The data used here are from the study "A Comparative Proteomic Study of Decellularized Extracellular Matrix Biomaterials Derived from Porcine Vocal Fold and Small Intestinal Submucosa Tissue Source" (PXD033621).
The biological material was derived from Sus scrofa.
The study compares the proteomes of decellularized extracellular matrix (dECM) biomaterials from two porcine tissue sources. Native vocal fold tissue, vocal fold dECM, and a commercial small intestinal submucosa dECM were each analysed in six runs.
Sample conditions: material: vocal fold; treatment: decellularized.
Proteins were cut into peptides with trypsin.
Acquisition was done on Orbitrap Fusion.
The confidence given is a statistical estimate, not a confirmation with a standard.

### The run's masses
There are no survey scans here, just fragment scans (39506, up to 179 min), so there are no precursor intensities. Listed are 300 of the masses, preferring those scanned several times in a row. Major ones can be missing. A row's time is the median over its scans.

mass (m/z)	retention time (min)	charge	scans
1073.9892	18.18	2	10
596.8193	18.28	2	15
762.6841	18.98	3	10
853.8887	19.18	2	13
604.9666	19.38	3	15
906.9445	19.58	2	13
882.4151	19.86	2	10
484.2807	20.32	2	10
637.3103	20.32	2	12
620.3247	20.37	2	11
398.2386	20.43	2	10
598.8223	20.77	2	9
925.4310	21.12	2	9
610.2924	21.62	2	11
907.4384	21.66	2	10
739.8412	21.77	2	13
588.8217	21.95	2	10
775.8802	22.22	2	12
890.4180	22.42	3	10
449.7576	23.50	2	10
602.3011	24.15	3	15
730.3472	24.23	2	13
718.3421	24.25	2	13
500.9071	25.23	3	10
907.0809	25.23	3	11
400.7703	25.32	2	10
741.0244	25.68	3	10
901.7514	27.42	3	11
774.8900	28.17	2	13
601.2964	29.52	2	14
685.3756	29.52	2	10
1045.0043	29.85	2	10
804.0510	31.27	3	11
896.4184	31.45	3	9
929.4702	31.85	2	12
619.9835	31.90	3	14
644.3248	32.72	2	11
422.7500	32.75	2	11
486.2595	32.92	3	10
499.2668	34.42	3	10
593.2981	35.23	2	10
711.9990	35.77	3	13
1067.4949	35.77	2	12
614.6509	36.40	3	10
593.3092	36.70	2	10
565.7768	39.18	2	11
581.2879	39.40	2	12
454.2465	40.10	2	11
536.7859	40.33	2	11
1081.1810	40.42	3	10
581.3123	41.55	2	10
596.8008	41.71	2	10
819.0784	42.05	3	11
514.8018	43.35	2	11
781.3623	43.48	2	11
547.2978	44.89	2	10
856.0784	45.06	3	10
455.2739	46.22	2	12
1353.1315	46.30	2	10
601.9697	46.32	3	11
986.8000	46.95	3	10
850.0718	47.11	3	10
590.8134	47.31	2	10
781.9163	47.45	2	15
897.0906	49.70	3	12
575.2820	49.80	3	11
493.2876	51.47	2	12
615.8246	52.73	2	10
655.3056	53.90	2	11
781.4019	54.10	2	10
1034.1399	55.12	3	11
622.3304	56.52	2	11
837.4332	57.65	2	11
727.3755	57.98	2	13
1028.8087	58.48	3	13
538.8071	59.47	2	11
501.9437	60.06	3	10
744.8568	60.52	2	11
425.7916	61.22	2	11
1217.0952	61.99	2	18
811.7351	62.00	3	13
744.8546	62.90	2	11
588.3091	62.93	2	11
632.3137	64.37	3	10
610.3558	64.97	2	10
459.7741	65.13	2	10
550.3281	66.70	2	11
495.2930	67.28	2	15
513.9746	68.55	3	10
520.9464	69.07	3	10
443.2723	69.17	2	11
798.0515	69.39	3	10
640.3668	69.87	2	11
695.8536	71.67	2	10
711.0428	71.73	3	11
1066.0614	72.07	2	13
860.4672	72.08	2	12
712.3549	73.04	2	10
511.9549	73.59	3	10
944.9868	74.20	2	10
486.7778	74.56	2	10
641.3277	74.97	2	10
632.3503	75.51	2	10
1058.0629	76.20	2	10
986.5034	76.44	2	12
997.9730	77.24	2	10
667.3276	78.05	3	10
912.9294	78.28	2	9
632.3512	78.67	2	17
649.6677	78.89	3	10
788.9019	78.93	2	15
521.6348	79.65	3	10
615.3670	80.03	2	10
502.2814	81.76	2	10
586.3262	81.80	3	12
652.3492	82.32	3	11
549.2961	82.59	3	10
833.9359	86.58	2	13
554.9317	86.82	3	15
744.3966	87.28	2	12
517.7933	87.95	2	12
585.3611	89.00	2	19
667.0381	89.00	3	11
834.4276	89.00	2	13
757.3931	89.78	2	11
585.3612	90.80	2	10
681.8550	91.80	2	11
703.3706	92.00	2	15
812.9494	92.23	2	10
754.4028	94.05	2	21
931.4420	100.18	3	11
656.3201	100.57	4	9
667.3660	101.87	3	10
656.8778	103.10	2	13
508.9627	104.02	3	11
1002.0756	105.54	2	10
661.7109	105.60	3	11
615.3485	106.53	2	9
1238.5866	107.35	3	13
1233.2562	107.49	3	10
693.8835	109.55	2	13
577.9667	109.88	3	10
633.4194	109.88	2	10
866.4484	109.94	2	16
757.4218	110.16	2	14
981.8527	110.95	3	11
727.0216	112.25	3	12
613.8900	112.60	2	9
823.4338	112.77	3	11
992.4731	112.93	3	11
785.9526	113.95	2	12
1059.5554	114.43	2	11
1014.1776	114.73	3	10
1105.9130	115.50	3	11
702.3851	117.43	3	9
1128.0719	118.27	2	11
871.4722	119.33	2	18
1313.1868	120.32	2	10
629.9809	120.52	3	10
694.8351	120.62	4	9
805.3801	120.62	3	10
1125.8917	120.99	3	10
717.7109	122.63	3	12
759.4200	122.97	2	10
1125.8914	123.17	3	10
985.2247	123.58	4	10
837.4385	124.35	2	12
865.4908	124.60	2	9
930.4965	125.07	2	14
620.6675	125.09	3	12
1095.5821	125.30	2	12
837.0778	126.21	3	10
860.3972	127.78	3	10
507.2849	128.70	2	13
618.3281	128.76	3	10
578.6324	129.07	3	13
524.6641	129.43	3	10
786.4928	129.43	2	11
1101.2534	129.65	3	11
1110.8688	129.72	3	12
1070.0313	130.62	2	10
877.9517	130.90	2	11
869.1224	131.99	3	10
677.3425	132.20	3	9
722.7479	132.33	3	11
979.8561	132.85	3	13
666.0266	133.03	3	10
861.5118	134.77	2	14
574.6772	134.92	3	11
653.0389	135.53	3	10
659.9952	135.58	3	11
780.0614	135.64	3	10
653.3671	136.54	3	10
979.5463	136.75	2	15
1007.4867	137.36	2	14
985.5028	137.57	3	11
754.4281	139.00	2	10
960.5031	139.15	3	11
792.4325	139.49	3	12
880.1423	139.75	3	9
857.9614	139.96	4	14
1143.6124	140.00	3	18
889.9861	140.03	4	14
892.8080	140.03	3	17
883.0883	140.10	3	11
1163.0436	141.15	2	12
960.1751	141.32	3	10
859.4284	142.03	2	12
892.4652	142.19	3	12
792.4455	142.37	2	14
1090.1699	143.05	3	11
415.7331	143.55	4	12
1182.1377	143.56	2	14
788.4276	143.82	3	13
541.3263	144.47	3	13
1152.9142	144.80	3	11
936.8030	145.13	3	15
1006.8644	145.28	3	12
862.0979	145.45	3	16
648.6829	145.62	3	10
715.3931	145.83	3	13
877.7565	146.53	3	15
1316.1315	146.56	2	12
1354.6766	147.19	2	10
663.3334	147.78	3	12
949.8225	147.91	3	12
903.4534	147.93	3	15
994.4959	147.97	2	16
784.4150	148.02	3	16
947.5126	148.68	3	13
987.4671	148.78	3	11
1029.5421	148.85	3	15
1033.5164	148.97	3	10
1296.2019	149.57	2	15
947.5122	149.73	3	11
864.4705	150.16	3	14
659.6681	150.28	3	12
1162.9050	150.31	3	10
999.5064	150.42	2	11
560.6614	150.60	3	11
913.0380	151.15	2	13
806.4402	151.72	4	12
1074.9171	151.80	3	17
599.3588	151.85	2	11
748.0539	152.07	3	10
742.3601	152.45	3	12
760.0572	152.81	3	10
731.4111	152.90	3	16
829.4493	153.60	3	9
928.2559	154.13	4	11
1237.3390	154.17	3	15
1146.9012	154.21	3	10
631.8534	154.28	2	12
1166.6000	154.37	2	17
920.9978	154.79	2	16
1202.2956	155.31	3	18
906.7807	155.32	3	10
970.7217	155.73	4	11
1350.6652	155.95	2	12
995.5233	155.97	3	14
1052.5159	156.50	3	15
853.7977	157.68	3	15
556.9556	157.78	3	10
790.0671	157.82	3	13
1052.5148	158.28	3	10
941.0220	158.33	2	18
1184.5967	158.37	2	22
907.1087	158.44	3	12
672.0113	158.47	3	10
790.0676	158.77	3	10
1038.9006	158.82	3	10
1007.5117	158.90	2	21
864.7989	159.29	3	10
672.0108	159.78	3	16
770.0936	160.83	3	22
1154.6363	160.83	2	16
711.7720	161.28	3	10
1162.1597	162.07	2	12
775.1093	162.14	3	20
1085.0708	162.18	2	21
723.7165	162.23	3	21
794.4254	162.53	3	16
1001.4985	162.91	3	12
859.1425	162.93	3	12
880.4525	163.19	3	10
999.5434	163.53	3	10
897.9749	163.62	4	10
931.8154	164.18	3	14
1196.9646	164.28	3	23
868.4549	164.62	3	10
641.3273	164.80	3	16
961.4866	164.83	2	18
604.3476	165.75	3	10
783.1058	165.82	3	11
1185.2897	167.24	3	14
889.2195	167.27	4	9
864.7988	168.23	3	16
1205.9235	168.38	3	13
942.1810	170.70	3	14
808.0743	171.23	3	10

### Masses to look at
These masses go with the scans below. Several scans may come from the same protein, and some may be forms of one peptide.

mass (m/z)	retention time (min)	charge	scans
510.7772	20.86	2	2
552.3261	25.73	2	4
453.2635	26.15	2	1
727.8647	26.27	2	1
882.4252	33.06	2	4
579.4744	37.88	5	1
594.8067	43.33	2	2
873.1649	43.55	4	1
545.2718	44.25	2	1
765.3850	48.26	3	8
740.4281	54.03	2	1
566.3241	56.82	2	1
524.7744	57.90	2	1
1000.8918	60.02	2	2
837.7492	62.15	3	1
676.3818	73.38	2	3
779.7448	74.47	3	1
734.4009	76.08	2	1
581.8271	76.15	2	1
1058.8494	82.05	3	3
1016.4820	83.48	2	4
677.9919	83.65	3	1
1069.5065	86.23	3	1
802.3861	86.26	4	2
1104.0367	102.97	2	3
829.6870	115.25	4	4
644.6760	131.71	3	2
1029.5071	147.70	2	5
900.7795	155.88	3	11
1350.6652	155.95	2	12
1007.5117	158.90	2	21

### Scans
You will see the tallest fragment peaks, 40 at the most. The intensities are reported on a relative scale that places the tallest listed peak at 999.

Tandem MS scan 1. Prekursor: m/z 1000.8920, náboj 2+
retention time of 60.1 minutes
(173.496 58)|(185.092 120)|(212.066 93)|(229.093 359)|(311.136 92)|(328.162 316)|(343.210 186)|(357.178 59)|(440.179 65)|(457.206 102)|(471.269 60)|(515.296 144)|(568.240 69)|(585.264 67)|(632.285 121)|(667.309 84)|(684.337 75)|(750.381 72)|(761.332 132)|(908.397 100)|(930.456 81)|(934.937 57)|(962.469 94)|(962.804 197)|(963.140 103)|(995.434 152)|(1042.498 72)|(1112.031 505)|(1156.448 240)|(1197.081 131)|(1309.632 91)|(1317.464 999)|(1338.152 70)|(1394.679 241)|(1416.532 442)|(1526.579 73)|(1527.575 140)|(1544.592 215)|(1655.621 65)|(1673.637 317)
Peak identities: [(343.210, "y3 +PAR"), (471.269, "y4 +Q"), (632.285, "y5 +C[+58.0055]"), (761.332, "y6 +E"), (908.397, "y7 +F"), (995.434, "y8 +S"), (1156.448, "y9 +C[+58.0055]"), (1317.464, "y10 +C[+58.0055]"), (1416.532, "y11 +V"), (1544.592, "y12 +Q"), (1673.637, "y13 +E"), (229.093, "b2 +NN"), (328.162, "b3 +V"), (457.206, "b4 +E"), (585.264, "b5 +Q"), (684.337, "b6 +V"), (1526.579, "y12-H2O"), (1527.575, "y12-NH3"), (1655.621, "y13-H2O"), (212.066, "b2-NH3"), (311.136, "b3-NH3"), (440.179, "b4-NH3"), (568.240, "b5-NH3"), (667.309, "b6-NH3"), (357.178, "VEQ internal")]
Putative peptide: NNVEQVC[+58.0055]C[+58.0055]SFEC[+58.0055]QPAR (confidence 0.99)
Source protein: Collagen alpha-1(VI) chain (A0A480QX91)

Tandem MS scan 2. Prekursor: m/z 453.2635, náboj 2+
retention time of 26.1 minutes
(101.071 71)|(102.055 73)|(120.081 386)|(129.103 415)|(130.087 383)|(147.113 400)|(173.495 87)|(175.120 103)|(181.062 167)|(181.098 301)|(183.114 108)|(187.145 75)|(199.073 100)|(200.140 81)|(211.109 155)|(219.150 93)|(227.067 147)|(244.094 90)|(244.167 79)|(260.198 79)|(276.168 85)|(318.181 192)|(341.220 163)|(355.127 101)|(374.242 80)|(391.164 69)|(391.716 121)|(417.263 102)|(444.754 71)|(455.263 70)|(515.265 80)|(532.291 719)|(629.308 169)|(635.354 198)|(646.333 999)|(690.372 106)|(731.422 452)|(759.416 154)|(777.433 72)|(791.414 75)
Peak identities: [(147.113, "y1 +K"), (260.198, "y2 +L"), (374.242, "y3 +N"), (417.263, "b3 +RFI"), (532.291, "b4 +D"), (646.333, "b5 +N"), (759.416, "b6 +L"), (129.103, "y1-H2O"), (130.087, "y1-NH3"), (515.265, "b4-NH3"), (629.308, "b5-NH3"), (731.422, "a6"), (444.754, "precursor-NH3++"), (120.081, "Imm-F")]
Putative peptide: RFIDNLK (confidence 0.99)
Source protein: Collagen alpha-1(VI) chain (A0A480QX91)

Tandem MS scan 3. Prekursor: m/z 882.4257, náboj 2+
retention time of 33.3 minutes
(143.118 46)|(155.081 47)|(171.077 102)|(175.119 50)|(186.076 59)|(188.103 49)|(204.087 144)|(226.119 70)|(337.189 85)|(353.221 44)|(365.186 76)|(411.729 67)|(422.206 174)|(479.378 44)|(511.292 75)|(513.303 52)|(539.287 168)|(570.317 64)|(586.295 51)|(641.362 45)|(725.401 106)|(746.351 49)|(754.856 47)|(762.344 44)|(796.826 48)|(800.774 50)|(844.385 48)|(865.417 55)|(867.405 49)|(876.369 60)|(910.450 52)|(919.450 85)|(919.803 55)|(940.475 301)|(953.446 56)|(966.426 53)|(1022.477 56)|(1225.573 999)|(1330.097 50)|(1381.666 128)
Peak identities: [(513.303, "y5"), (570.317, "y6 +G"), (641.362, "y7 +A"), (940.475, "y10 +P[+15.9949]GE"), (1225.573, "y13 +P[+15.9949]GD"), (1381.666, "y15 +GV"), (539.287, "b6"), (365.186, "b4-H2O"), (422.206, "b5-H2O"), (511.292, "a6"), (155.081, "GP internal"), (171.077, "P[+15.9949]G internal"), (226.119, "AGP internal"), (353.221, "PVGV internal")]
Putative peptide: EGPVGVP[+15.9949]GDP[+15.9949]GEAGPVGP[+15.9949]K (confidence 0.20); alternatively EGPVGVP[+15.9949]GDP[+15.9949]GEAGP[+15.9949]VGPK (confidence 0.20)
Source protein: Collagen alpha-1(VI) chain (A0A480QX91), if the peptide is right

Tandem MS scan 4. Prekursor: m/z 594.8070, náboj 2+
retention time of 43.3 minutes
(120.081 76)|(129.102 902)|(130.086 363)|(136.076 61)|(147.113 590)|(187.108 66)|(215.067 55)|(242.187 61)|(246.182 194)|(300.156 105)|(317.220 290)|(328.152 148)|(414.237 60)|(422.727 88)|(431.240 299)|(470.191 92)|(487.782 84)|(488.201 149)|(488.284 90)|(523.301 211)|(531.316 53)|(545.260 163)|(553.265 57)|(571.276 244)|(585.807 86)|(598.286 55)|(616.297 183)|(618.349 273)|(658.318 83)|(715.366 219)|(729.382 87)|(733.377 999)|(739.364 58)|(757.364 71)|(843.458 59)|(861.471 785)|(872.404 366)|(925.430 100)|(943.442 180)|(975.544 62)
Peak identities: [(147.113, "y1 +K"), (246.182, "y2 +V"), (317.220, "y3 +A"), (531.316, "y5 +VD"), (618.349, "y6 +S"), (733.377, "y7 +D"), (861.471, "y8 +K"), (431.240, "y8++"), (487.782, "y9++ +L"), (523.301, "y10++ +A"), (215.067, "b2 +[+27.9949]-DA"), (328.152, "b3 +L"), (571.276, "b5 +KD"), (872.404, "b8 +SVD"), (943.442, "b9 +A"), (129.102, "y1-H2O"), (130.086, "y1-NH3"), (414.237, "y4-H2O"), (715.366, "y7-H2O"), (843.458, "y8-H2O"), (422.727, "y8-NH3++"), (553.265, "b5-H2O"), (739.364, "b7-H2O"), (925.430, "b9-H2O"), (300.156, "a3"), (585.807, "precursor-H2O++"), (187.108, "SV internal"), (242.187, "LK internal"), (488.284, "y9++ isotope")]
Putative peptide: [+27.9949]-DALKDSVDAVK (confidence 0.90)
Source protein: Collagen alpha-1(VI) chain (A0A480QX91)

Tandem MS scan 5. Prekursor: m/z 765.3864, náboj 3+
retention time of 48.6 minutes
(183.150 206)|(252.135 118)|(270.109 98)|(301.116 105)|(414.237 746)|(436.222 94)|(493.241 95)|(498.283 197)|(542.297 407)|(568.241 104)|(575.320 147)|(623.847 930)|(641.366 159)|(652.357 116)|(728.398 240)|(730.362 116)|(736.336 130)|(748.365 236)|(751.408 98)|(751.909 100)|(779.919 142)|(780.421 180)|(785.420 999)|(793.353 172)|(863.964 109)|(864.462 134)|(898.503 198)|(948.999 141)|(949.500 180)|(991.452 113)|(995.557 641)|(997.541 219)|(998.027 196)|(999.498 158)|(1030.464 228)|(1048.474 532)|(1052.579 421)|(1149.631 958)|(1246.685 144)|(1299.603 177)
Peak identities: none made
Putative peptide: no peptide assigned

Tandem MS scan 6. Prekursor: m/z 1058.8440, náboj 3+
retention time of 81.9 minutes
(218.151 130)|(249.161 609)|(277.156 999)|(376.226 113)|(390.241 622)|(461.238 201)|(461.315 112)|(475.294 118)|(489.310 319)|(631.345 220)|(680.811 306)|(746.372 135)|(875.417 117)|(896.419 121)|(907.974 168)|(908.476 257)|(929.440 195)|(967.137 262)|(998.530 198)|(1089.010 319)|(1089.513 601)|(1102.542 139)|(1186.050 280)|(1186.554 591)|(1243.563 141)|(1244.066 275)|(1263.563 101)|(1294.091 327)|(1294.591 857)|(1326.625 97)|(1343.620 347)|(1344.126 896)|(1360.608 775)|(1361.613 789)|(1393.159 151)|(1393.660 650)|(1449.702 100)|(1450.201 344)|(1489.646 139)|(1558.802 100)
Peak identities: [(218.151, "y2 +AK"), (461.238, "y4 +NE"), (631.345, "y6 +AV"), (746.372, "y7 +D"), (875.417, "y8 +E"), (1102.542, "y11 +GGL"), (1263.563, "y12 +C[+58.0055]"), (1360.608, "y13 +P"), (680.811, "y13++"), (1489.646, "y14 +E"), (1089.010, "y20++"), (1186.050, "y22++ +GH"), (1243.563, "y23++ +D"), (1294.091, "y24++ +T"), (1343.620, "y25++ +V"), (1393.159, "y26++ +V"), (1449.702, "y27++ +I"), (277.156, "b2 +YL"), (390.241, "b3 +I"), (489.310, "b4 +V"), (998.530, "b9"), (907.974, "b16++"), (249.161, "a2"), (461.315, "a4"), (908.476, "b16++ isotope"), (1089.513, "y20++ isotope"), (1186.554, "y22++ isotope"), (1244.066, "y23++ isotope"), (1294.591, "y24++ isotope"), (1344.126, "y25++ isotope"), (1361.613, "y13 isotope")]
Putative peptide: YLIVVTDGHPLEGYKEPC[+58.0055]GGLEDAVNEAK (confidence 0.99)
Source protein: Collagen alpha-1(VI) chain (A0A480QX91)

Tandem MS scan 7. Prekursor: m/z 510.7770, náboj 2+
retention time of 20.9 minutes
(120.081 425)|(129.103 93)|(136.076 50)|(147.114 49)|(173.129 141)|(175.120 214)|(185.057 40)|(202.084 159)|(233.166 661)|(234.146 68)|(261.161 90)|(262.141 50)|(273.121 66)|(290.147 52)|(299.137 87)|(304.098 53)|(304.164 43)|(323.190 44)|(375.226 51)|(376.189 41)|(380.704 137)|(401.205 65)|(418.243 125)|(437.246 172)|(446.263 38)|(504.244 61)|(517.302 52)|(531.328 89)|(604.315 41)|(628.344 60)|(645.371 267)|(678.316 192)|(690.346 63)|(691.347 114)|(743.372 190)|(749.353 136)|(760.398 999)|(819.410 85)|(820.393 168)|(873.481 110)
Peak identities: [(175.120, "y1 +R"), (290.147, "y2 +D"), (418.243, "y3 +K"), (531.328, "y4 +L"), (645.371, "y5 +N"), (323.190, "y5++"), (760.398, "y6 +D"), (380.704, "y6++"), (873.481, "y7 +I"), (437.246, "y7++"), (261.161, "b2 +FI"), (376.189, "b3 +D"), (273.121, "y2-NH3"), (628.344, "y5-NH3"), (743.372, "y6-NH3"), (233.166, "a2"), (120.081, "Imm-F")]
Putative peptide: FIDNLKDR (confidence 0.99)
Source protein: Collagen alpha-1(VI) chain (A0A480QX91)

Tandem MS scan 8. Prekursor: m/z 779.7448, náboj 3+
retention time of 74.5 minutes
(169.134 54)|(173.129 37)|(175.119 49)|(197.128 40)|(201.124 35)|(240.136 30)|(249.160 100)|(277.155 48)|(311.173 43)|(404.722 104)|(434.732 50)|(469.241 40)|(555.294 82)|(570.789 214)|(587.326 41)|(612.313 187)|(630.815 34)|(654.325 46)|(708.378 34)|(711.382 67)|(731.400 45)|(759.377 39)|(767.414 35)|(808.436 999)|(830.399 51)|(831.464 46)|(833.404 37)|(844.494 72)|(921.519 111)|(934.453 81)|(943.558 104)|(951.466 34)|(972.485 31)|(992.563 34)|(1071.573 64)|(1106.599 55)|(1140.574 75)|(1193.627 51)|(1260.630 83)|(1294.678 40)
Peak identities: [(175.119, "y1 +R"), (555.294, "y5"), (612.313, "y6 +G"), (711.382, "y7 +V"), (808.436, "y8 +P"), (404.722, "y8++"), (921.519, "y9 +L"), (992.563, "y10 +A"), (1106.599, "y11 +N"), (1193.627, "y12 +S"), (1294.678, "y13 +T"), (277.155, "b2 +LY"), (587.326, "b6"), (249.160, "a2"), (169.134, "PV-CO internal"), (197.128, "PV internal"), (240.136, "PAA internal"), (311.173, "PAAA internal"), (469.241, "PAAAAS internal")]
Putative peptide: LYPAAAASGQLTSNALPVGPGPER (confidence 0.99)
Source protein: Latent-transforming growth factor beta-binding protein 2 (LTBP2, A0A8D0YVI7)

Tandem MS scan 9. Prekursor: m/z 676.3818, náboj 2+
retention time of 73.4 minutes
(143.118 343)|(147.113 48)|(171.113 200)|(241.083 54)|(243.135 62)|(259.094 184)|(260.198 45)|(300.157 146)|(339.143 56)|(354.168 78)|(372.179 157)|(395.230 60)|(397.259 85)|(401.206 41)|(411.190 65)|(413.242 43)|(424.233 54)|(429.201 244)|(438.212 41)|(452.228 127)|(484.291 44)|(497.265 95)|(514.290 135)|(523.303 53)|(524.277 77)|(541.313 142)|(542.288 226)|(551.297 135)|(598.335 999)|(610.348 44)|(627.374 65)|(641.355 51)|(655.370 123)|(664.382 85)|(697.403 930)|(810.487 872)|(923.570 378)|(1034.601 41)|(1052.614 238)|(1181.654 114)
Peak identities: [(147.113, "y1 +K"), (260.198, "y2 +L"), (397.259, "y3 +H"), (484.291, "y4 +S"), (541.313, "y5 +G"), (598.335, "y6 +G"), (697.403, "y7 +V"), (810.487, "y8 +L"), (923.570, "y9 +L"), (1052.614, "y10 +E"), (1181.654, "y11 +E"), (171.113, "b2 +GL"), (300.157, "b3 +E"), (429.201, "b4 +E"), (542.288, "b5 +L"), (655.370, "b6 +L"), (523.303, "y5-H2O"), (1034.601, "y10-H2O"), (411.190, "b4-H2O"), (524.277, "b5-H2O"), (143.118, "a2"), (401.206, "a4"), (514.290, "a5"), (627.374, "a6"), (241.083, "EE-H2O internal"), (243.135, "LE internal"), (259.094, "EE internal"), (339.143, "GGSH internal"), (354.168, "LEE-H2O internal"), (372.179, "LEE internal")]
Putative peptide: GLEELLVGGSHLK (confidence 0.99)
Source protein: Collagen alpha-1(VI) chain (A0A480QX91)

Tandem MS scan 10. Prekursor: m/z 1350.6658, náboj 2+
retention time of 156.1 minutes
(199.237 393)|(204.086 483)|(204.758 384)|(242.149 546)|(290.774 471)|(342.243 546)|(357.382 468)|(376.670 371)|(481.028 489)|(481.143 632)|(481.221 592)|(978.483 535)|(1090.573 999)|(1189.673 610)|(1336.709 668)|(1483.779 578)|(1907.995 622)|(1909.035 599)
Peak identities: [(1090.573, "y10"), (1336.709, "y12 +FV"), (1483.779, "y13 +F"), (1907.995, "y17"), (242.149, "b3 +AVA")]
Putative peptide: AVAFQDC[+58.0055]PVDLFFVLDTSESVALR (confidence 0.60)
Source protein: Collagen alpha-1(VI) chain (A0A480QX91), if the peptide is right

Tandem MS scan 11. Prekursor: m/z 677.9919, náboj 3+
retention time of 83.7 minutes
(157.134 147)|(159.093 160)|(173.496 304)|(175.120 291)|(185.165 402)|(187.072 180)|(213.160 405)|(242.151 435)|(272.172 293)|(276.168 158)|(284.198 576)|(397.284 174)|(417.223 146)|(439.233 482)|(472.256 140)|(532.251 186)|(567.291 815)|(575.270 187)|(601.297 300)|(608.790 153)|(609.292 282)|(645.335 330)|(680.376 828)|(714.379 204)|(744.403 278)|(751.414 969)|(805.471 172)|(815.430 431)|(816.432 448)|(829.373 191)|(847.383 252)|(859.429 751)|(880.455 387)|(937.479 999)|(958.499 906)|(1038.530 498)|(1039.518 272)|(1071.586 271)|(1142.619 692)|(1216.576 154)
Peak identities: [(175.120, "y1 +R"), (276.168, "y2 +T"), (439.233, "y3 +Y"), (567.291, "y4 +Q"), (680.376, "y5 +L"), (751.414, "y6 +A"), (880.455, "y7 +E"), (937.479, "y8 +G"), (1038.530, "y9 +T"), (242.151, "b2 +LQ"), (575.270, "b4 +WM[+15.9949]"), (847.383, "b8"), (829.373, "b8-H2O"), (187.072, "GE internal"), (159.093, "Imm-W")]
Putative peptide: LQWM[+15.9949]GGGTFTGEALQYTR (confidence 0.99)
Source protein: Collagen alpha-1(VI) chain (A0A480QX91)
Probable co-eluting peptide: LVAIVDVIDQNR, charge 2, m/z 677.89; its peaks: b2 213.160, b3 284.198, b4 397.284, y3 417.223, y4 532.251, y5 645.335, y6 744.403, y7 859.429, y8 958.499, y9 1071.586, y10 1142.619

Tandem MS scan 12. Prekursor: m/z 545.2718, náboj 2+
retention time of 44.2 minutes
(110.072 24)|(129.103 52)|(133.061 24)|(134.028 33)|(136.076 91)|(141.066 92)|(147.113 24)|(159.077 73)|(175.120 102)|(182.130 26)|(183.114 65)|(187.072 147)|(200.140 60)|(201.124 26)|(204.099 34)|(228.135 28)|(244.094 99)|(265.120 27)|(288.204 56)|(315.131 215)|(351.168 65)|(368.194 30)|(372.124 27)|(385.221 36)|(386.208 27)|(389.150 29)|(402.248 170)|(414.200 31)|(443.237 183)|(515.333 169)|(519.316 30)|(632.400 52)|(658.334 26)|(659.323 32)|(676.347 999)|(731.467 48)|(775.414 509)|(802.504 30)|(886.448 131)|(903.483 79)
Peak identities: [(175.120, "y1 +R"), (288.204, "y2 +L"), (402.248, "y3 +N"), (515.333, "y4 +I"), (676.347, "y5 +C[+58.0055]"), (775.414, "y6 +V"), (903.483, "y7 +Q"), (187.072, "b2 +AD"), (315.131, "b3 +Q"), (414.200, "b4 +V"), (385.221, "y3-NH3"), (659.323, "y5-NH3"), (886.448, "y7-NH3"), (159.077, "a2"), (386.208, "a4"), (200.140, "QV-CO internal"), (228.135, "QV internal"), (244.094, "DQ internal"), (389.150, "QVC[+58.0055] internal")]
Putative peptide: ADQVC[+58.0055]INLR (confidence 0.99)
Source protein: EGF-containing fibulin-like extracellular matrix protein 1 (EFEMP1, A0A4X1WBU1)

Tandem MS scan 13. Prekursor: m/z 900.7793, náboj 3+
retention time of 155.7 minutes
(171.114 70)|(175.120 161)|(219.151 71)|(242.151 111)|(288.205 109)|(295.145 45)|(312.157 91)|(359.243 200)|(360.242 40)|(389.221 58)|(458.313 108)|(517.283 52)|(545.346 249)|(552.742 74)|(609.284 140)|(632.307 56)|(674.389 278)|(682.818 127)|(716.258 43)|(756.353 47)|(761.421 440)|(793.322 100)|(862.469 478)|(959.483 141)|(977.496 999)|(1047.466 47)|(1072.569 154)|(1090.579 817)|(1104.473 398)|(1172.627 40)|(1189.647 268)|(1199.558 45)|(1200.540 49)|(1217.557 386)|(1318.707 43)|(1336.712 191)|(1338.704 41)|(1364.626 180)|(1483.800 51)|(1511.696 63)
Peak identities: [(175.120, "y1 +R"), (288.205, "y2 +L"), (359.243, "y3 +A"), (458.313, "y4 +V"), (545.346, "y5 +S"), (674.389, "y6 +E"), (761.421, "y7 +S"), (862.469, "y8 +T"), (977.496, "y9 +D"), (1090.579, "y10 +L"), (1189.647, "y11 +V"), (1336.712, "y12 +F"), (1483.800, "y13 +F"), (171.114, "b2 +AV"), (242.151, "b3 +A"), (389.221, "b4 +F"), (517.283, "b5 +Q"), (632.307, "b6 +D"), (793.322, "b7 +C[+58.0055]"), (1104.473, "b10 +PVD"), (1217.557, "b11 +L"), (1364.626, "b12 +F"), (1511.696, "b13 +F"), (959.483, "y9-H2O"), (1072.569, "y10-H2O"), (1172.627, "y11-NH3"), (1318.707, "y12-H2O"), (1199.558, "b11-H2O"), (1200.540, "b11-NH3"), (295.145, "FF internal"), (312.157, "PVD internal")]
Putative peptide: AVAFQDC[+58.0055]PVDLFFVLDTSESVALR (confidence 0.99)
Source protein: Collagen alpha-1(VI) chain (A0A480QX91)

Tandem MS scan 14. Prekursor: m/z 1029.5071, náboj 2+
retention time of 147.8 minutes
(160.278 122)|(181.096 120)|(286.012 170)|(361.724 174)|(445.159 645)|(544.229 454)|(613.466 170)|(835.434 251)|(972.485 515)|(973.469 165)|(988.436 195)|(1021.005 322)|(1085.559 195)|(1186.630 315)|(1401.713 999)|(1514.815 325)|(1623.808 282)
Peak identities: [(835.434, "y7"), (972.485, "y8 +H"), (1085.559, "y9 +I"), (1186.630, "y10 +T"), (1401.713, "y12 +SQ"), (1514.815, "y13 +I"), (445.159, "b4"), (544.229, "b5 +V"), (973.469, "b9"), (1021.005, "precursor-NH3++")]
Putative peptide: DAEEVISQTIHT[+27.9949]IADM[+15.9949]IK (confidence 0.35)
Source protein: Collagen alpha-1(VI) chain (A0A480QX91), if the peptide is right

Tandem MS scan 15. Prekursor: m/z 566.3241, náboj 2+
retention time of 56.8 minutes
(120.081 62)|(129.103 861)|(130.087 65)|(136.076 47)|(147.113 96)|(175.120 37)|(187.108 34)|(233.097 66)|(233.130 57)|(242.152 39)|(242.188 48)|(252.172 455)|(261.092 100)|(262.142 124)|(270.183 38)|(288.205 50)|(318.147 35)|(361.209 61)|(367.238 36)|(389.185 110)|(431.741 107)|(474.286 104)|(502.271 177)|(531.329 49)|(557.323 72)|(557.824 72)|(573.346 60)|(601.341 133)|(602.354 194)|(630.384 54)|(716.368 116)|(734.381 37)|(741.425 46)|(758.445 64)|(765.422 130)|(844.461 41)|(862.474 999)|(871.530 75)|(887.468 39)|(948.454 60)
Peak identities: [(147.113, "y1 +K"), (262.142, "y2 +D"), (361.209, "y3 +V"), (602.354, "y6 +GAL"), (765.422, "y7 +Y"), (862.474, "y8 +P"), (431.741, "y8++"), (270.183, "b2 +[+27.9949]-LK"), (367.238, "b3 +P"), (129.103, "y1-H2O"), (130.087, "y1-NH3"), (844.461, "y8-H2O"), (252.172, "b2-H2O"), (242.188, "a2"), (557.323, "precursor-H2O++"), (557.824, "precursor-NH3++"), (242.152, "GAL internal"), (318.147, "PYG internal"), (389.185, "PYGA internal"), (502.271, "PYGAL internal"), (601.341, "PYGALV internal"), (136.076, "Imm-Y")]
Putative peptide: [+27.9949]-LKPYGALVDK (confidence 0.85); alternatively LK[+27.9949]PYGALVDK (confidence 0.05)
Source protein: Collagen alpha-1(VI) chain (A0A480QX91)

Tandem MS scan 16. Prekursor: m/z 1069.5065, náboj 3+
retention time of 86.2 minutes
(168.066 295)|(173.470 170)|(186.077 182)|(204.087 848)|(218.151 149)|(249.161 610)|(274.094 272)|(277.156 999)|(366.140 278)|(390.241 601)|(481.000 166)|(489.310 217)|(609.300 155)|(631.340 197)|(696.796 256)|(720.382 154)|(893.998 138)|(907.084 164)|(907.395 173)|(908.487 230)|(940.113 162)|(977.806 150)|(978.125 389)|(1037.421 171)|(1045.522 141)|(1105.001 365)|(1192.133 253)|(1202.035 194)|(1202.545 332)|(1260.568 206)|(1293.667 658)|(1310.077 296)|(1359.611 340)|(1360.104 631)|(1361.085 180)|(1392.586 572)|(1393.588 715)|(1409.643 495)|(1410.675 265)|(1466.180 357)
Peak identities: none made
Putative peptide: unknown

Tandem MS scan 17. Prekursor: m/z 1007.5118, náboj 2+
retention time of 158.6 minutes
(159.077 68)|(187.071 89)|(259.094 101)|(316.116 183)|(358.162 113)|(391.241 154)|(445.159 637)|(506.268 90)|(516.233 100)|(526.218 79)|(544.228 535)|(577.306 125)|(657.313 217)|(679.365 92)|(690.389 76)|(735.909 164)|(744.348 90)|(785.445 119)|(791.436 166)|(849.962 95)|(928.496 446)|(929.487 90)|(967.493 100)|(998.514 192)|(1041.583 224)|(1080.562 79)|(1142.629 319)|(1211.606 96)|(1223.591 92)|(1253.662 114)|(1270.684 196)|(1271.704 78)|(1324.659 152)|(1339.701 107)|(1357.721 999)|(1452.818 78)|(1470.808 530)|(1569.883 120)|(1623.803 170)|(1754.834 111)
Peak identities: [(391.241, "y3 +MIK"), (506.268, "y4 +D"), (577.306, "y5 +A"), (690.389, "y6 +I"), (791.436, "y7 +T"), (928.496, "y8 +H"), (1041.583, "y9 +I"), (1142.629, "y10 +T"), (1270.684, "y11 +Q"), (1357.721, "y12 +S"), (679.365, "y12++"), (1470.808, "y13 +I"), (735.909, "y13++"), (1569.883, "y14 +V"), (785.445, "y14++"), (849.962, "y15++ +E"), (187.071, "b2 +DA"), (316.116, "b3 +E"), (445.159, "b4 +E"), (544.228, "b5 +V"), (657.313, "b6 +I"), (744.348, "b7 +S"), (1223.591, "b11"), (1324.659, "b12 +T"), (1623.803, "b15 +IAD"), (1754.834, "b16 +M"), (1253.662, "y11-NH3"), (1339.701, "y12-H2O"), (526.218, "b5-H2O"), (159.077, "a2"), (516.233, "a5"), (998.514, "precursor-H2O++"), (259.094, "EE internal"), (358.162, "EEV internal")]
Putative peptide: DAEEVISQTIHTIADMIK (confidence 0.99)
Source protein: Collagen alpha-1(VI) chain (A0A480QX91)

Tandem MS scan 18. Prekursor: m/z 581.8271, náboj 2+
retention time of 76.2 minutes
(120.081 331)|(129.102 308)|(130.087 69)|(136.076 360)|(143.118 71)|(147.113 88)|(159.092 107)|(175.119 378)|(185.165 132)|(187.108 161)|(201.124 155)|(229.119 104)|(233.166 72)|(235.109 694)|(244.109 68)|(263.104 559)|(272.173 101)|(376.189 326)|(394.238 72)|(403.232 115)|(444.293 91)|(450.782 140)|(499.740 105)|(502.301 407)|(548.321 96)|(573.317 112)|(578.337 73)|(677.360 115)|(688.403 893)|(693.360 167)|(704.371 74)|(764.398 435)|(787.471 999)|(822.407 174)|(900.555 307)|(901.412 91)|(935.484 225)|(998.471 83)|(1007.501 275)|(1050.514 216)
Peak identities: [(175.119, "y1 +R"), (403.232, "y3 +ID"), (502.301, "y4 +V"), (688.403, "y5 +K[+58.0055]"), (787.471, "y6 +V"), (394.238, "y6++"), (900.555, "y7 +I"), (450.782, "y7++"), (263.104, "b2 +DF"), (376.189, "b3 +I"), (235.109, "a2"), (573.317, "precursor-NH3++"), (201.124, "ID-CO internal"), (229.119, "ID internal"), (120.081, "Imm-F")]
Putative peptide: DFIVK[+58.0055]VIDR (confidence 0.75)
Source protein: Collagen alpha-1(VI) chain (A0A480QX91), if the peptide is right

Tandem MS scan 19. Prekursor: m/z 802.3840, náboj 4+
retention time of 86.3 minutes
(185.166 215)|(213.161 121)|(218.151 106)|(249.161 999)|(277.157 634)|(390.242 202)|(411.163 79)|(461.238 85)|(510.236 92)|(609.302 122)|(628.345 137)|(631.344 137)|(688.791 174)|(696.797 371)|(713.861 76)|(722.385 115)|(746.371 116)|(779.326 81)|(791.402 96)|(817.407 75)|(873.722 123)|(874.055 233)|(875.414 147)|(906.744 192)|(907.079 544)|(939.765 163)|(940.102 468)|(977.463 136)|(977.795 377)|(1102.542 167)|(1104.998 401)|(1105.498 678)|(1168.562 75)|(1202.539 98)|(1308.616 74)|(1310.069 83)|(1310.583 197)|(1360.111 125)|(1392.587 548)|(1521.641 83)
Peak identities: none made
Putative peptide: no confident match

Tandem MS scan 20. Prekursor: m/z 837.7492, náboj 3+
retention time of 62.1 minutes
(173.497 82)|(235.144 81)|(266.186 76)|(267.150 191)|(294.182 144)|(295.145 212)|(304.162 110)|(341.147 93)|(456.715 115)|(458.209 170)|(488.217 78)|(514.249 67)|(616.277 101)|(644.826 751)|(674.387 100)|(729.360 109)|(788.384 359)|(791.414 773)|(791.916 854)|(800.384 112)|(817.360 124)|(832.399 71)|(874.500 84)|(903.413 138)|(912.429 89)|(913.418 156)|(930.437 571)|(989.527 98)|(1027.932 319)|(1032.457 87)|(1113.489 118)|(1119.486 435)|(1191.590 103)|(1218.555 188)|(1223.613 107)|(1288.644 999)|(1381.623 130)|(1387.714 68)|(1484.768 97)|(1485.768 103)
Peak identities: [(304.162, "y2 +ER"), (674.387, "y5 +KIE"), (874.500, "y7 +SI"), (989.527, "y8 +D"), (1191.590, "y10 +SD"), (1288.644, "y11 +P"), (644.826, "y11++"), (1387.714, "y12 +V"), (1484.768, "y13 +P"), (791.414, "y14++ +P"), (729.360, "b6"), (930.437, "b8 +SN"), (1223.613, "b11 +PPV"), (912.429, "b8-H2O"), (913.418, "b8-NH3"), (294.182, "PPV internal"), (341.147, "PNE internal"), (488.217, "PNEF internal"), (616.277, "PNEFQ internal"), (791.916, "y14++ isotope"), (1485.768, "y13 isotope")]
Putative peptide: IPNEFQSNPPVPSDDSIKIEER (confidence 0.90)
Source protein: Heme-binding protein 1 (HEBP1, Q5ISC6)

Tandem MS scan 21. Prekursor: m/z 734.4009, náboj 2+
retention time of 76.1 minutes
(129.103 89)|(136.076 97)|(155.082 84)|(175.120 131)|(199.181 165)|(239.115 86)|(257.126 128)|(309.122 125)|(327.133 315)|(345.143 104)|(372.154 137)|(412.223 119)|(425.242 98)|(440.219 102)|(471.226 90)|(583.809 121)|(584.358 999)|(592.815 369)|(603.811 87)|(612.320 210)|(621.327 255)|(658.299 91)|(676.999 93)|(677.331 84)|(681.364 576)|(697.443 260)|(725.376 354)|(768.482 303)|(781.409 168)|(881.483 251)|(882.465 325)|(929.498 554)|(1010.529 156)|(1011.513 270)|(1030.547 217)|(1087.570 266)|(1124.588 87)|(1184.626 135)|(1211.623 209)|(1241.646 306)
Peak identities: [(175.120, "y1 +R"), (584.358, "y5"), (697.443, "y6 +L"), (768.482, "y7 +A"), (929.498, "y8 +C[+58.0055]"), (1030.547, "y9 +T"), (1087.570, "y10 +G"), (1184.626, "y11 +P"), (592.815, "y11++"), (1241.646, "y12 +G"), (621.327, "y12++"), (583.809, "y11-H2O++"), (612.320, "y12-H2O++"), (199.181, "a2"), (155.082, "GP internal")]
Putative peptide: LLGPGTC[+58.0055]ALPLAQR (confidence 0.99)
Source protein: Latent-transforming growth factor beta-binding protein 2 (LTBP2, A0A8D0YVI7)
Probable co-eluting peptide: QQSLETAMSFVAR, charge 2, m/z 734.37; its peaks: b2 257.126, y7 781.409, y8 882.465, y10 1124.588, y11 1211.623

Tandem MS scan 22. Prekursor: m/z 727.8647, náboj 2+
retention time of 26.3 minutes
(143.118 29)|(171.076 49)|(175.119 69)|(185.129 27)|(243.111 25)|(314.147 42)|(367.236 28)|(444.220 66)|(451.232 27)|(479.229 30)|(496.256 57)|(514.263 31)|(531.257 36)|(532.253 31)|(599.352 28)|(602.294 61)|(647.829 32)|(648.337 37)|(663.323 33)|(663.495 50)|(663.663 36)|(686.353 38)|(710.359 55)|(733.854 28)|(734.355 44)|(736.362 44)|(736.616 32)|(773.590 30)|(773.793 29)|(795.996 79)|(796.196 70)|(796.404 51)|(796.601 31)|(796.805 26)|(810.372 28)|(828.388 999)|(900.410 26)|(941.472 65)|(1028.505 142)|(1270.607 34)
Peak identities: [(175.119, "y1 +R"), (444.220, "y4 +PGD"), (531.257, "y5 +S"), (602.294, "y6 +A"), (828.388, "y8 +PE"), (941.472, "y9 +I"), (1028.505, "y10 +S"), (1270.607, "y13 +GGQ"), (185.129, "b2 +LA"), (514.263, "b6"), (810.372, "y8-H2O"), (496.256, "b6-H2O"), (243.111, "GGQ internal"), (314.147, "AGGQ internal")]
Putative peptide: LAGGQSIPEASPGDR (confidence 0.99)
Source protein: Latent-transforming growth factor beta-binding protein 2 (LTBP2, A0A8D0YVI7)

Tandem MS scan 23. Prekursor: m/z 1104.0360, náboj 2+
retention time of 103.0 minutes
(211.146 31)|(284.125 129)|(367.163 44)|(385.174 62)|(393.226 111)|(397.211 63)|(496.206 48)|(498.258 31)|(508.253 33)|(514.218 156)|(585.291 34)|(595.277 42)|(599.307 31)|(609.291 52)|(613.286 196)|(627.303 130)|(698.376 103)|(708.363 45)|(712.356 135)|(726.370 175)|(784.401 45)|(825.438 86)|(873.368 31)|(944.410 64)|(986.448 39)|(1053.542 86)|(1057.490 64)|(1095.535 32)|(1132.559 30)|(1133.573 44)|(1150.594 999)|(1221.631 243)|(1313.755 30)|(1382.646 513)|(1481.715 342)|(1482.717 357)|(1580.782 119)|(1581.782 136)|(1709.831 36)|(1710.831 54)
Peak identities: [(393.226, "y3 +FAR"), (508.253, "y4 +D"), (784.401, "y6 +YI"), (1053.542, "y9 +PTA"), (1150.594, "y10 +P"), (1221.631, "y11 +A"), (1382.646, "y12 +C[+58.0055]"), (1481.715, "y13 +V"), (1580.782, "y14 +V"), (1709.831, "y15 +E"), (211.146, "b2 +LP"), (397.211, "b4 +AD"), (498.258, "b5 +T"), (627.303, "b6 +E"), (726.370, "b7 +V"), (825.438, "b8 +V"), (986.448, "b9 +C[+58.0055]"), (1057.490, "b10 +A"), (1133.573, "y10-NH3"), (609.291, "b6-H2O"), (708.363, "b7-H2O"), (599.307, "a6"), (698.376, "a7"), (1095.535, "precursor-NH3++"), (284.125, "PAD internal"), (385.174, "PADT internal"), (514.218, "PADTE internal"), (613.286, "PADTEV internal"), (1482.717, "y13 isotope"), (1581.782, "y14 isotope"), (1710.831, "y15 isotope")]
Putative peptide: LPADTEVVC[+58.0055]APPTAYIDFAR (confidence 0.99)
Source protein: Triosephosphate isomerase (TPI1, Q29371)

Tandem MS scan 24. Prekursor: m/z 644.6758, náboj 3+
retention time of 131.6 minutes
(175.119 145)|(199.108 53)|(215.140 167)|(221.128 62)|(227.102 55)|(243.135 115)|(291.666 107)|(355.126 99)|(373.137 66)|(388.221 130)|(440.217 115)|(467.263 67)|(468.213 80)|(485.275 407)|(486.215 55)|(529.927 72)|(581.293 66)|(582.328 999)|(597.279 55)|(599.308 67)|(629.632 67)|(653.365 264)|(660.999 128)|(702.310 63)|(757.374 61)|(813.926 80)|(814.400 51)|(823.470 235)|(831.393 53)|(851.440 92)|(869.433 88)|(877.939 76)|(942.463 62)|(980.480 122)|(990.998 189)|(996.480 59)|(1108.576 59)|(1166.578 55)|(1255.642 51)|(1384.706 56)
Peak identities: [(388.221, "y4"), (485.275, "y5 +P"), (582.328, "y6 +P"), (291.666, "y6++"), (653.365, "y7 +A"), (823.470, "y9 +GL"), (373.137, "b3 +EEN"), (599.308, "b5 +II"), (996.480, "b8 +YSF"), (1166.578, "b10 +LG"), (467.263, "y5-H2O"), (355.126, "b3-H2O"), (468.213, "b4-H2O"), (581.293, "b5-H2O"), (831.393, "b7-H2O")]
Putative peptide: EENIIYSFLGLAPPPGSK (confidence 0.99)
Source protein: SH3 domain binding glutamate rich protein (A0A8D1BCT0)

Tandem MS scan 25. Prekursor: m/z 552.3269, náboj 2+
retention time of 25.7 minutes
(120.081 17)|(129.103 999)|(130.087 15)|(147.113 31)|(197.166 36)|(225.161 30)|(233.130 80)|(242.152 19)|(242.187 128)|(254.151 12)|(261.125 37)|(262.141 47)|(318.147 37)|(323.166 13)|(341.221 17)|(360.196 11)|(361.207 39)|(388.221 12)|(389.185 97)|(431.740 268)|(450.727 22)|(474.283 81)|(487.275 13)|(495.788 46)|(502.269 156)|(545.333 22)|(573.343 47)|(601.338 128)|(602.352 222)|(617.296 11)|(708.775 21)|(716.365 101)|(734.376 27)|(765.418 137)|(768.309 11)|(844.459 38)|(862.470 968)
Compared with scan 15, this peptide measures about 27.99 Da lighter. Recurring here: scan 15's y1, y2, y3, y6, y7, y8 and y8++. Shifted by that mass: that scan's b2 to 242.187.
Peak identities: [(147.113, "y1 +K"), (262.141, "y2 +D"), (361.207, "y3 +V"), (545.333, "y5 +AL"), (602.352, "y6 +G"), (765.418, "y7 +Y"), (862.470, "y8 +P"), (431.740, "y8++"), (495.788, "y9++ +K"), (242.187, "b2 +LK"), (129.103, "y1-H2O"), (130.087, "y1-NH3"), (844.459, "y8-H2O"), (487.275, "y9-NH3++"), (225.161, "b2-NH3"), (233.130, "PY-CO internal"), (242.152, "GAL internal"), (261.125, "PY internal"), (318.147, "PYG internal"), (341.221, "GALV internal"), (389.185, "PYGA internal"), (502.269, "PYGAL internal"), (601.338, "PYGALV internal")]
Putative peptide: LKPYGALVDK (confidence 0.99)
Source protein: Collagen alpha-1(VI) chain (A0A480QX91)

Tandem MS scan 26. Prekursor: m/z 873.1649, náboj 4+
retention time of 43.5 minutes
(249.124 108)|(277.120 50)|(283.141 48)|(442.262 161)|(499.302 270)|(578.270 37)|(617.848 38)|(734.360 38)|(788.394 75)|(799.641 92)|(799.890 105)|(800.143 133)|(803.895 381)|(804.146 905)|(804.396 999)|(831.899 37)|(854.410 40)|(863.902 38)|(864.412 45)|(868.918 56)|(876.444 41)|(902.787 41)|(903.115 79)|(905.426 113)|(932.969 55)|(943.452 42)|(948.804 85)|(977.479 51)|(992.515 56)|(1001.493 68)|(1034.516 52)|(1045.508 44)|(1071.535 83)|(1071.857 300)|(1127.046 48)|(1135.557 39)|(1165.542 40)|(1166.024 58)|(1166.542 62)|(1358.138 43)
Peak identities: [(499.302, "y4"), (442.262, "y7++ +LRD"), (617.848, "y10++ +HVD"), (932.969, "y15++"), (1001.493, "y16++ +H"), (902.787, "y23+++"), (977.479, "y25+++ +SH"), (1071.535, "y28+++ +PGQ"), (277.120, "b2 +FE"), (803.895, "b15-H2O++"), (249.124, "a2"), (804.396, "b15-H2O++ isotope"), (903.115, "y23+++ isotope")]
Putative peptide: FEPGQSHAGVVQYSHNQMQEHVDLRDPNIR at M+1 (confidence 0.20); alternatively FEPGQSHAGVVQYSHNQMQ[+0.9840]EHVDLRDPNIR (confidence 0.15); alternatively FEPGQSHAGVVQYSHNQ[+0.9840]MQEHVDLRDPNIR (confidence 0.15); alternatively FEPGQSHAGVVQYSHN[+0.9840]QMQEHVDLRDPNIR (confidence 0.15)
Source protein: Collagen alpha-1(VI) chain (A0A480QX91), if the peptide is right

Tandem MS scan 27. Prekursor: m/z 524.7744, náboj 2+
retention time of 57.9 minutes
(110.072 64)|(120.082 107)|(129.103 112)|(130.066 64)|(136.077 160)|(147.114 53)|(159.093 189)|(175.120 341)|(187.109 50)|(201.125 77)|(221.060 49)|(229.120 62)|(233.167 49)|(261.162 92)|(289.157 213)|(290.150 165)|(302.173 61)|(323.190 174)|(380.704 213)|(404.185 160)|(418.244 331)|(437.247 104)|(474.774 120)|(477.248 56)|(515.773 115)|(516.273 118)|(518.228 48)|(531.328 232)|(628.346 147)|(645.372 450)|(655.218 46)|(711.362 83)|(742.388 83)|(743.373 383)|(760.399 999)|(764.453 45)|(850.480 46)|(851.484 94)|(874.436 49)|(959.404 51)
Relative to scan 7, the neutral mass is about 27.99 Da heavier. Recurring here: that scan's y2, y3, y4, y5, y5++, y6, y6++ and y7++. Moved by the same mass: that scan's b2 to 289.157, b3 to 404.185.
Peak identities: [(175.120, "y1 +R"), (290.150, "y2 +D"), (418.244, "y3 +K"), (531.328, "y4 +L"), (645.372, "y5 +N"), (323.190, "y5++"), (760.399, "y6 +D"), (380.704, "y6++"), (437.247, "y7++ +I"), (289.157, "b2 +[+27.9949]-FI"), (404.185, "b3 +D"), (518.228, "b4 +N"), (874.436, "b7 +LKD"), (628.346, "y5-NH3"), (743.373, "y6-NH3"), (742.388, "b6-NH3"), (261.162, "a2"), (515.773, "precursor-H2O++"), (201.125, "ID-CO internal"), (229.120, "ID internal"), (120.082, "Imm-F"), (516.273, "precursor-H2O++ isotope")]
Putative peptide: [+27.9949]-FIDNLKDR (confidence 0.85)
Source protein: Collagen alpha-1(VI) chain (A0A480QX91)

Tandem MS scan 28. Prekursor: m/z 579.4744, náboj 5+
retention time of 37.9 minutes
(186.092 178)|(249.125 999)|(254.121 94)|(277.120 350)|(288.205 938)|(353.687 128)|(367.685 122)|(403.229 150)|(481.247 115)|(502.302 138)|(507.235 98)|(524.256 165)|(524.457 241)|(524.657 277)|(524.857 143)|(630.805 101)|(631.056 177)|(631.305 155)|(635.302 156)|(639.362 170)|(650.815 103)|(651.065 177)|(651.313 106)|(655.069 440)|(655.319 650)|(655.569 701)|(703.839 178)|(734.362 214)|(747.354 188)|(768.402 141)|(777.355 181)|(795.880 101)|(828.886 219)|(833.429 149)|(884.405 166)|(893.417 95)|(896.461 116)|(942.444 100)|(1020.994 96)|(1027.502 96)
Peak identities: [(288.205, "y2 +LR"), (403.229, "y3 +D"), (502.302, "y4 +V"), (639.362, "y5 +H"), (768.402, "y6 +E"), (896.461, "y7 +Q"), (1027.502, "y8 +M"), (635.302, "y10++ +NQ"), (703.839, "y11++ +H"), (747.354, "y12++ +S"), (828.886, "y13++ +Y"), (942.444, "y15++ +VQ"), (524.256, "y23^5"), (277.120, "b2 +FE"), (884.405, "y14-NH3++"), (249.125, "a2"), (507.235, "PGQSH internal"), (524.457, "y23^5 isotope"), (524.657, "y23^5 2nd isotope"), (524.857, "y23^5 3rd isotope")]
Putative peptide: FEPGQSHAGVVQYSHNQMQEHVDLR (confidence 0.99)
Source protein: Collagen alpha-1(VI) chain (A0A480QX91)

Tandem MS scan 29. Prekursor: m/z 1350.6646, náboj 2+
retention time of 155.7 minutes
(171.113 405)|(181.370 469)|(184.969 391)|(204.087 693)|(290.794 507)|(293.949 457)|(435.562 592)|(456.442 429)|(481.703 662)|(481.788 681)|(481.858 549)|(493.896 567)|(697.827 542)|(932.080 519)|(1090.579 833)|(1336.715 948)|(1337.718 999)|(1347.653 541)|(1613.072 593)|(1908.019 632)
Same neutral mass as scan 13, in a different charge state and at about the same time. Shared peaks include scan 13's b2, y10 and y12.
Peak identities: [(1090.579, "y10"), (1336.715, "y12 +FV"), (1908.019, "y17"), (171.113, "b2 +AV"), (1337.718, "y12 isotope")]
Putative peptide: AVAFQDC[+58.0055]PVDLFFVLDTSESVALR (confidence 0.60)
Source protein: Collagen alpha-1(VI) chain (A0A480QX91), if the peptide is right

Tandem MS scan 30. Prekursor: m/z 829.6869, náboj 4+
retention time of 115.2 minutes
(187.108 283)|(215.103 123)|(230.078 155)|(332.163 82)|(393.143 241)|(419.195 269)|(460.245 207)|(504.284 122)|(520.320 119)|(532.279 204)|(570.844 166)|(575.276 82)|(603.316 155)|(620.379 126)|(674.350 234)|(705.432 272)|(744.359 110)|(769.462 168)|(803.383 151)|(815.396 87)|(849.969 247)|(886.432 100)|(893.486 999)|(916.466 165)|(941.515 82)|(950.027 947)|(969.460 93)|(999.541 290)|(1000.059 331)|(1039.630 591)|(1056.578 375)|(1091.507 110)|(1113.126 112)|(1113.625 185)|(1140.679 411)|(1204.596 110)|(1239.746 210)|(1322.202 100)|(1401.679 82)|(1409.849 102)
Peak identities: [(1039.630, "y10"), (520.320, "y10++"), (1140.679, "y11 +T"), (570.844, "y11++"), (1239.746, "y12 +V"), (620.379, "y12++"), (1409.849, "y14 +GL"), (705.432, "y14++"), (769.462, "y15++ +Q"), (849.969, "y16++ +C[+58.0055]"), (893.486, "y17++ +S"), (950.027, "y18++ +I"), (1056.578, "y20++ +NV"), (1113.126, "y21++ +L"), (215.103, "b2 +DV"), (419.195, "b4 +FG"), (532.279, "b5 +L"), (603.316, "b6 +A"), (674.350, "b7 +A"), (1091.507, "b11"), (1204.596, "b12 +L"), (941.515, "y18-NH3++"), (187.108, "a2"), (504.284, "a5"), (1113.625, "y21++ isotope")]
Putative peptide: DVFGLAASSDQLNVISC[+58.0055]QGLVTPGRP[+15.9949]GISLVK (confidence 0.35); alternatively DVFGLAASSDQLNVISC[+58.0055]QGLVTP[+15.9949]GRPGISLVK (confidence 0.35)
Source protein: Collagen alpha-1(VI) chain (A0A480QX91), if the peptide is right

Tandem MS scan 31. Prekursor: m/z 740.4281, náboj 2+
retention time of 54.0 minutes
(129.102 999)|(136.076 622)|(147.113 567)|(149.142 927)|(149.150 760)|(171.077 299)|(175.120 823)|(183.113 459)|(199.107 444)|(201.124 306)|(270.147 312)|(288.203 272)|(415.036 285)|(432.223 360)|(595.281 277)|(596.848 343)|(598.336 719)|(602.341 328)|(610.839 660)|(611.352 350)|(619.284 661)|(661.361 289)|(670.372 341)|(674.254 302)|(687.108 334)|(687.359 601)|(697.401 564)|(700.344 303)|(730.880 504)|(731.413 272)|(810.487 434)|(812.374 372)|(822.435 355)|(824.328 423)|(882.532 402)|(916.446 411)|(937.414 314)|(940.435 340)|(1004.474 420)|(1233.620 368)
Compared with scan 9, the neutral mass is about 128.09 Da heavier. The peaks in common include that scan's y1, y6, y7 and y8. Moved by the same mass: that scan's b5 to 670.372 (b6 here).
Peak identities: [(147.113, "y1 +K"), (598.336, "y6"), (697.401, "y7 +V"), (810.487, "y8 +L"), (670.372, "b6"), (882.532, "b8 +LV"), (610.839, "b12++"), (129.102, "y1-H2O")]
Putative peptide: KGLEELLVGGSHLK (confidence 0.90)
Source protein: Collagen alpha-1(VI) chain (A0A480QX91)

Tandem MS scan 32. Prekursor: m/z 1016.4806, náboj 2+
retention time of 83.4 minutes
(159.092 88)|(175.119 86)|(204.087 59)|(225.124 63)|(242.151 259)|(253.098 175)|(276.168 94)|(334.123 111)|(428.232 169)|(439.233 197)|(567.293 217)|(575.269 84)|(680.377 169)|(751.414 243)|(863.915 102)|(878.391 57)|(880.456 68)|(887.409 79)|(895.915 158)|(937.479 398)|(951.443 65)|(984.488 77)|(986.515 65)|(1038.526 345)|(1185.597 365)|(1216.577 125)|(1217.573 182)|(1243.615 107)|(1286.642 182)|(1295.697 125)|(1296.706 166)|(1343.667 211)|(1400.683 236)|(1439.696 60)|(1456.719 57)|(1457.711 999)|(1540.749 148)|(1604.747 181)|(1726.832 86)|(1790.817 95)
The same neutral mass as scan 11, at another charge and at about the same time. Recurring here: that scan's y2, y3, y4, y5, y6, y7, y8 and y9.
Peak identities: [(175.119, "y1 +R"), (276.168, "y2 +T"), (439.233, "y3 +Y"), (567.293, "y4 +Q"), (680.377, "y5 +L"), (751.414, "y6 +A"), (880.456, "y7 +E"), (937.479, "y8 +G"), (1038.526, "y9 +T"), (1185.597, "y10 +F"), (1286.642, "y11 +T"), (1343.667, "y12 +G"), (1400.683, "y13 +G"), (1457.711, "y14 +G"), (1604.747, "y15 +M[+15.9949]"), (1790.817, "y16 +W"), (895.915, "y16++"), (242.151, "b2 +LQ"), (428.232, "b3 +W"), (575.269, "b4 +M[+15.9949]"), (1439.696, "y14-H2O"), (1540.749, "y15-CH4SO"), (1726.832, "y16-CH4SO"), (863.915, "y16-CH4SO++"), (887.409, "y16-NH3++"), (225.124, "b2-NH3"), (984.488, "precursor-CH4SO++"), (334.123, "WM[+15.9949] internal"), (159.092, "Imm-W")]
Putative peptide: LQWM[+15.9949]GGGTFTGEALQYTR (confidence 0.99)
Source protein: Collagen alpha-1(VI) chain (A0A480QX91)

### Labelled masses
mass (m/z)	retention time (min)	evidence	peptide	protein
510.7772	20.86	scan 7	FIDNLKDR	Collagen alpha-1(VI) chain (A0A480QX91)
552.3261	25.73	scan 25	LKPYGALVDK	Collagen alpha-1(VI) chain (A0A480QX91)
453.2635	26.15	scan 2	RFIDNLK	Collagen alpha-1(VI) chain (A0A480QX91)
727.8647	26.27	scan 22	LAGGQSIPEASPGDR	LTBP2
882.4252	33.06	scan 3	EGPVGVP[+15.9949]GDP[+15.9949]GEAGPVGP[+15.9949]K (only a guess)	Collagen alpha-1(VI) chain (A0A480QX91), if the peptide is right
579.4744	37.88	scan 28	FEPGQSHAGVVQYSHNQMQEHVDLR	Collagen alpha-1(VI) chain (A0A480QX91)
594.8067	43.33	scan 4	[+27.9949]-DALKDSVDAVK	Collagen alpha-1(VI) chain (A0A480QX91)
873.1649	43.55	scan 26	FEPGQSHAGVVQYSHNQMQEHVDLRDPNIR at M+1 (only a guess)	Collagen alpha-1(VI) chain (A0A480QX91), if the peptide is right
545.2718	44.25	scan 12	ADQVC[+58.0055]INLR	EFEMP1
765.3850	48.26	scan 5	no label	-
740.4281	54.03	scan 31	KGLEELLVGGSHLK	Collagen alpha-1(VI) chain (A0A480QX91)
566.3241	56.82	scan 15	[+27.9949]-LKPYGALVDK (site uncertain)	Collagen alpha-1(VI) chain (A0A480QX91)
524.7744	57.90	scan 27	[+27.9949]-FIDNLKDR	Collagen alpha-1(VI) chain (A0A480QX91)
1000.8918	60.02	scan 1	NNVEQVC[+58.0055]C[+58.0055]SFEC[+58.0055]QPAR	Collagen alpha-1(VI) chain (A0A480QX91)
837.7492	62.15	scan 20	IPNEFQSNPPVPSDDSIKIEER	HEBP1
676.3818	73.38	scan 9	GLEELLVGGSHLK	Collagen alpha-1(VI) chain (A0A480QX91)
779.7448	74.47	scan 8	LYPAAAASGQLTSNALPVGPGPER	LTBP2
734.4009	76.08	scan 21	LLGPGTC[+58.0055]ALPLAQR	LTBP2
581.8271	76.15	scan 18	DFIVK[+58.0055]VIDR (uncertain)	Collagen alpha-1(VI) chain (A0A480QX91), if the peptide is right
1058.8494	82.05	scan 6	YLIVVTDGHPLEGYKEPC[+58.0055]GGLEDAVNEAK	Collagen alpha-1(VI) chain (A0A480QX91)
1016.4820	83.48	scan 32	LQWM[+15.9949]GGGTFTGEALQYTR	Collagen alpha-1(VI) chain (A0A480QX91)
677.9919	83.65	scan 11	LQWM[+15.9949]GGGTFTGEALQYTR	Collagen alpha-1(VI) chain (A0A480QX91)
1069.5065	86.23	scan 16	no label	-
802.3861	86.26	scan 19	no label	-
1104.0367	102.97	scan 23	LPADTEVVC[+58.0055]APPTAYIDFAR	TPI1
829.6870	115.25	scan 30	DVFGLAASSDQLNVISC[+58.0055]QGLVTPGRP[+15.9949]GISLVK (only a guess)	Collagen alpha-1(VI) chain (A0A480QX91), if the peptide is right
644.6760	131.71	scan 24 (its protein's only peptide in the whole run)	EENIIYSFLGLAPPPGSK	SH3 domain binding glutamate rich protein (A0A8D1BCT0) (rests on one peptide)
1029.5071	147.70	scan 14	DAEEVISQTIHT[+27.9949]IADM[+15.9949]IK (only a guess)	Collagen alpha-1(VI) chain (A0A480QX91), if the peptide is right
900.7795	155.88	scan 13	AVAFQDC[+58.0055]PVDLFFVLDTSESVALR	Collagen alpha-1(VI) chain (A0A480QX91)
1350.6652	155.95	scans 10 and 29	AVAFQDC[+58.0055]PVDLFFVLDTSESVALR (uncertain)	Collagen alpha-1(VI) chain (A0A480QX91), if the peptide is right
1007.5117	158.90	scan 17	DAEEVISQTIHTIADMIK	Collagen alpha-1(VI) chain (A0A480QX91)

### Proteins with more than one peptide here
- Scans 1, 2, 4, 6, 7, 9, 11, 13, 15, 17, 25, 27, 28, 31 and 32: 12 peptides of Collagen alpha-1(VI) chain (A0A480QX91). These scans cover residues 28-61, 68-76, 111-121, 135-148, 152-180, 223-256, 775-799 and 816-833 of its 1149 residues. Scans 3, 10, 14, 18, 26, 29 and 30 may belong here too.
- Scans 8, 21 and 22: 3 peptides of Latent-transforming growth factor beta-binding protein 2 (LTBP2, A0A8D0YVI7). These scans cover residues 289-312, 666-679 and 1383-1397 of its 1814 residues.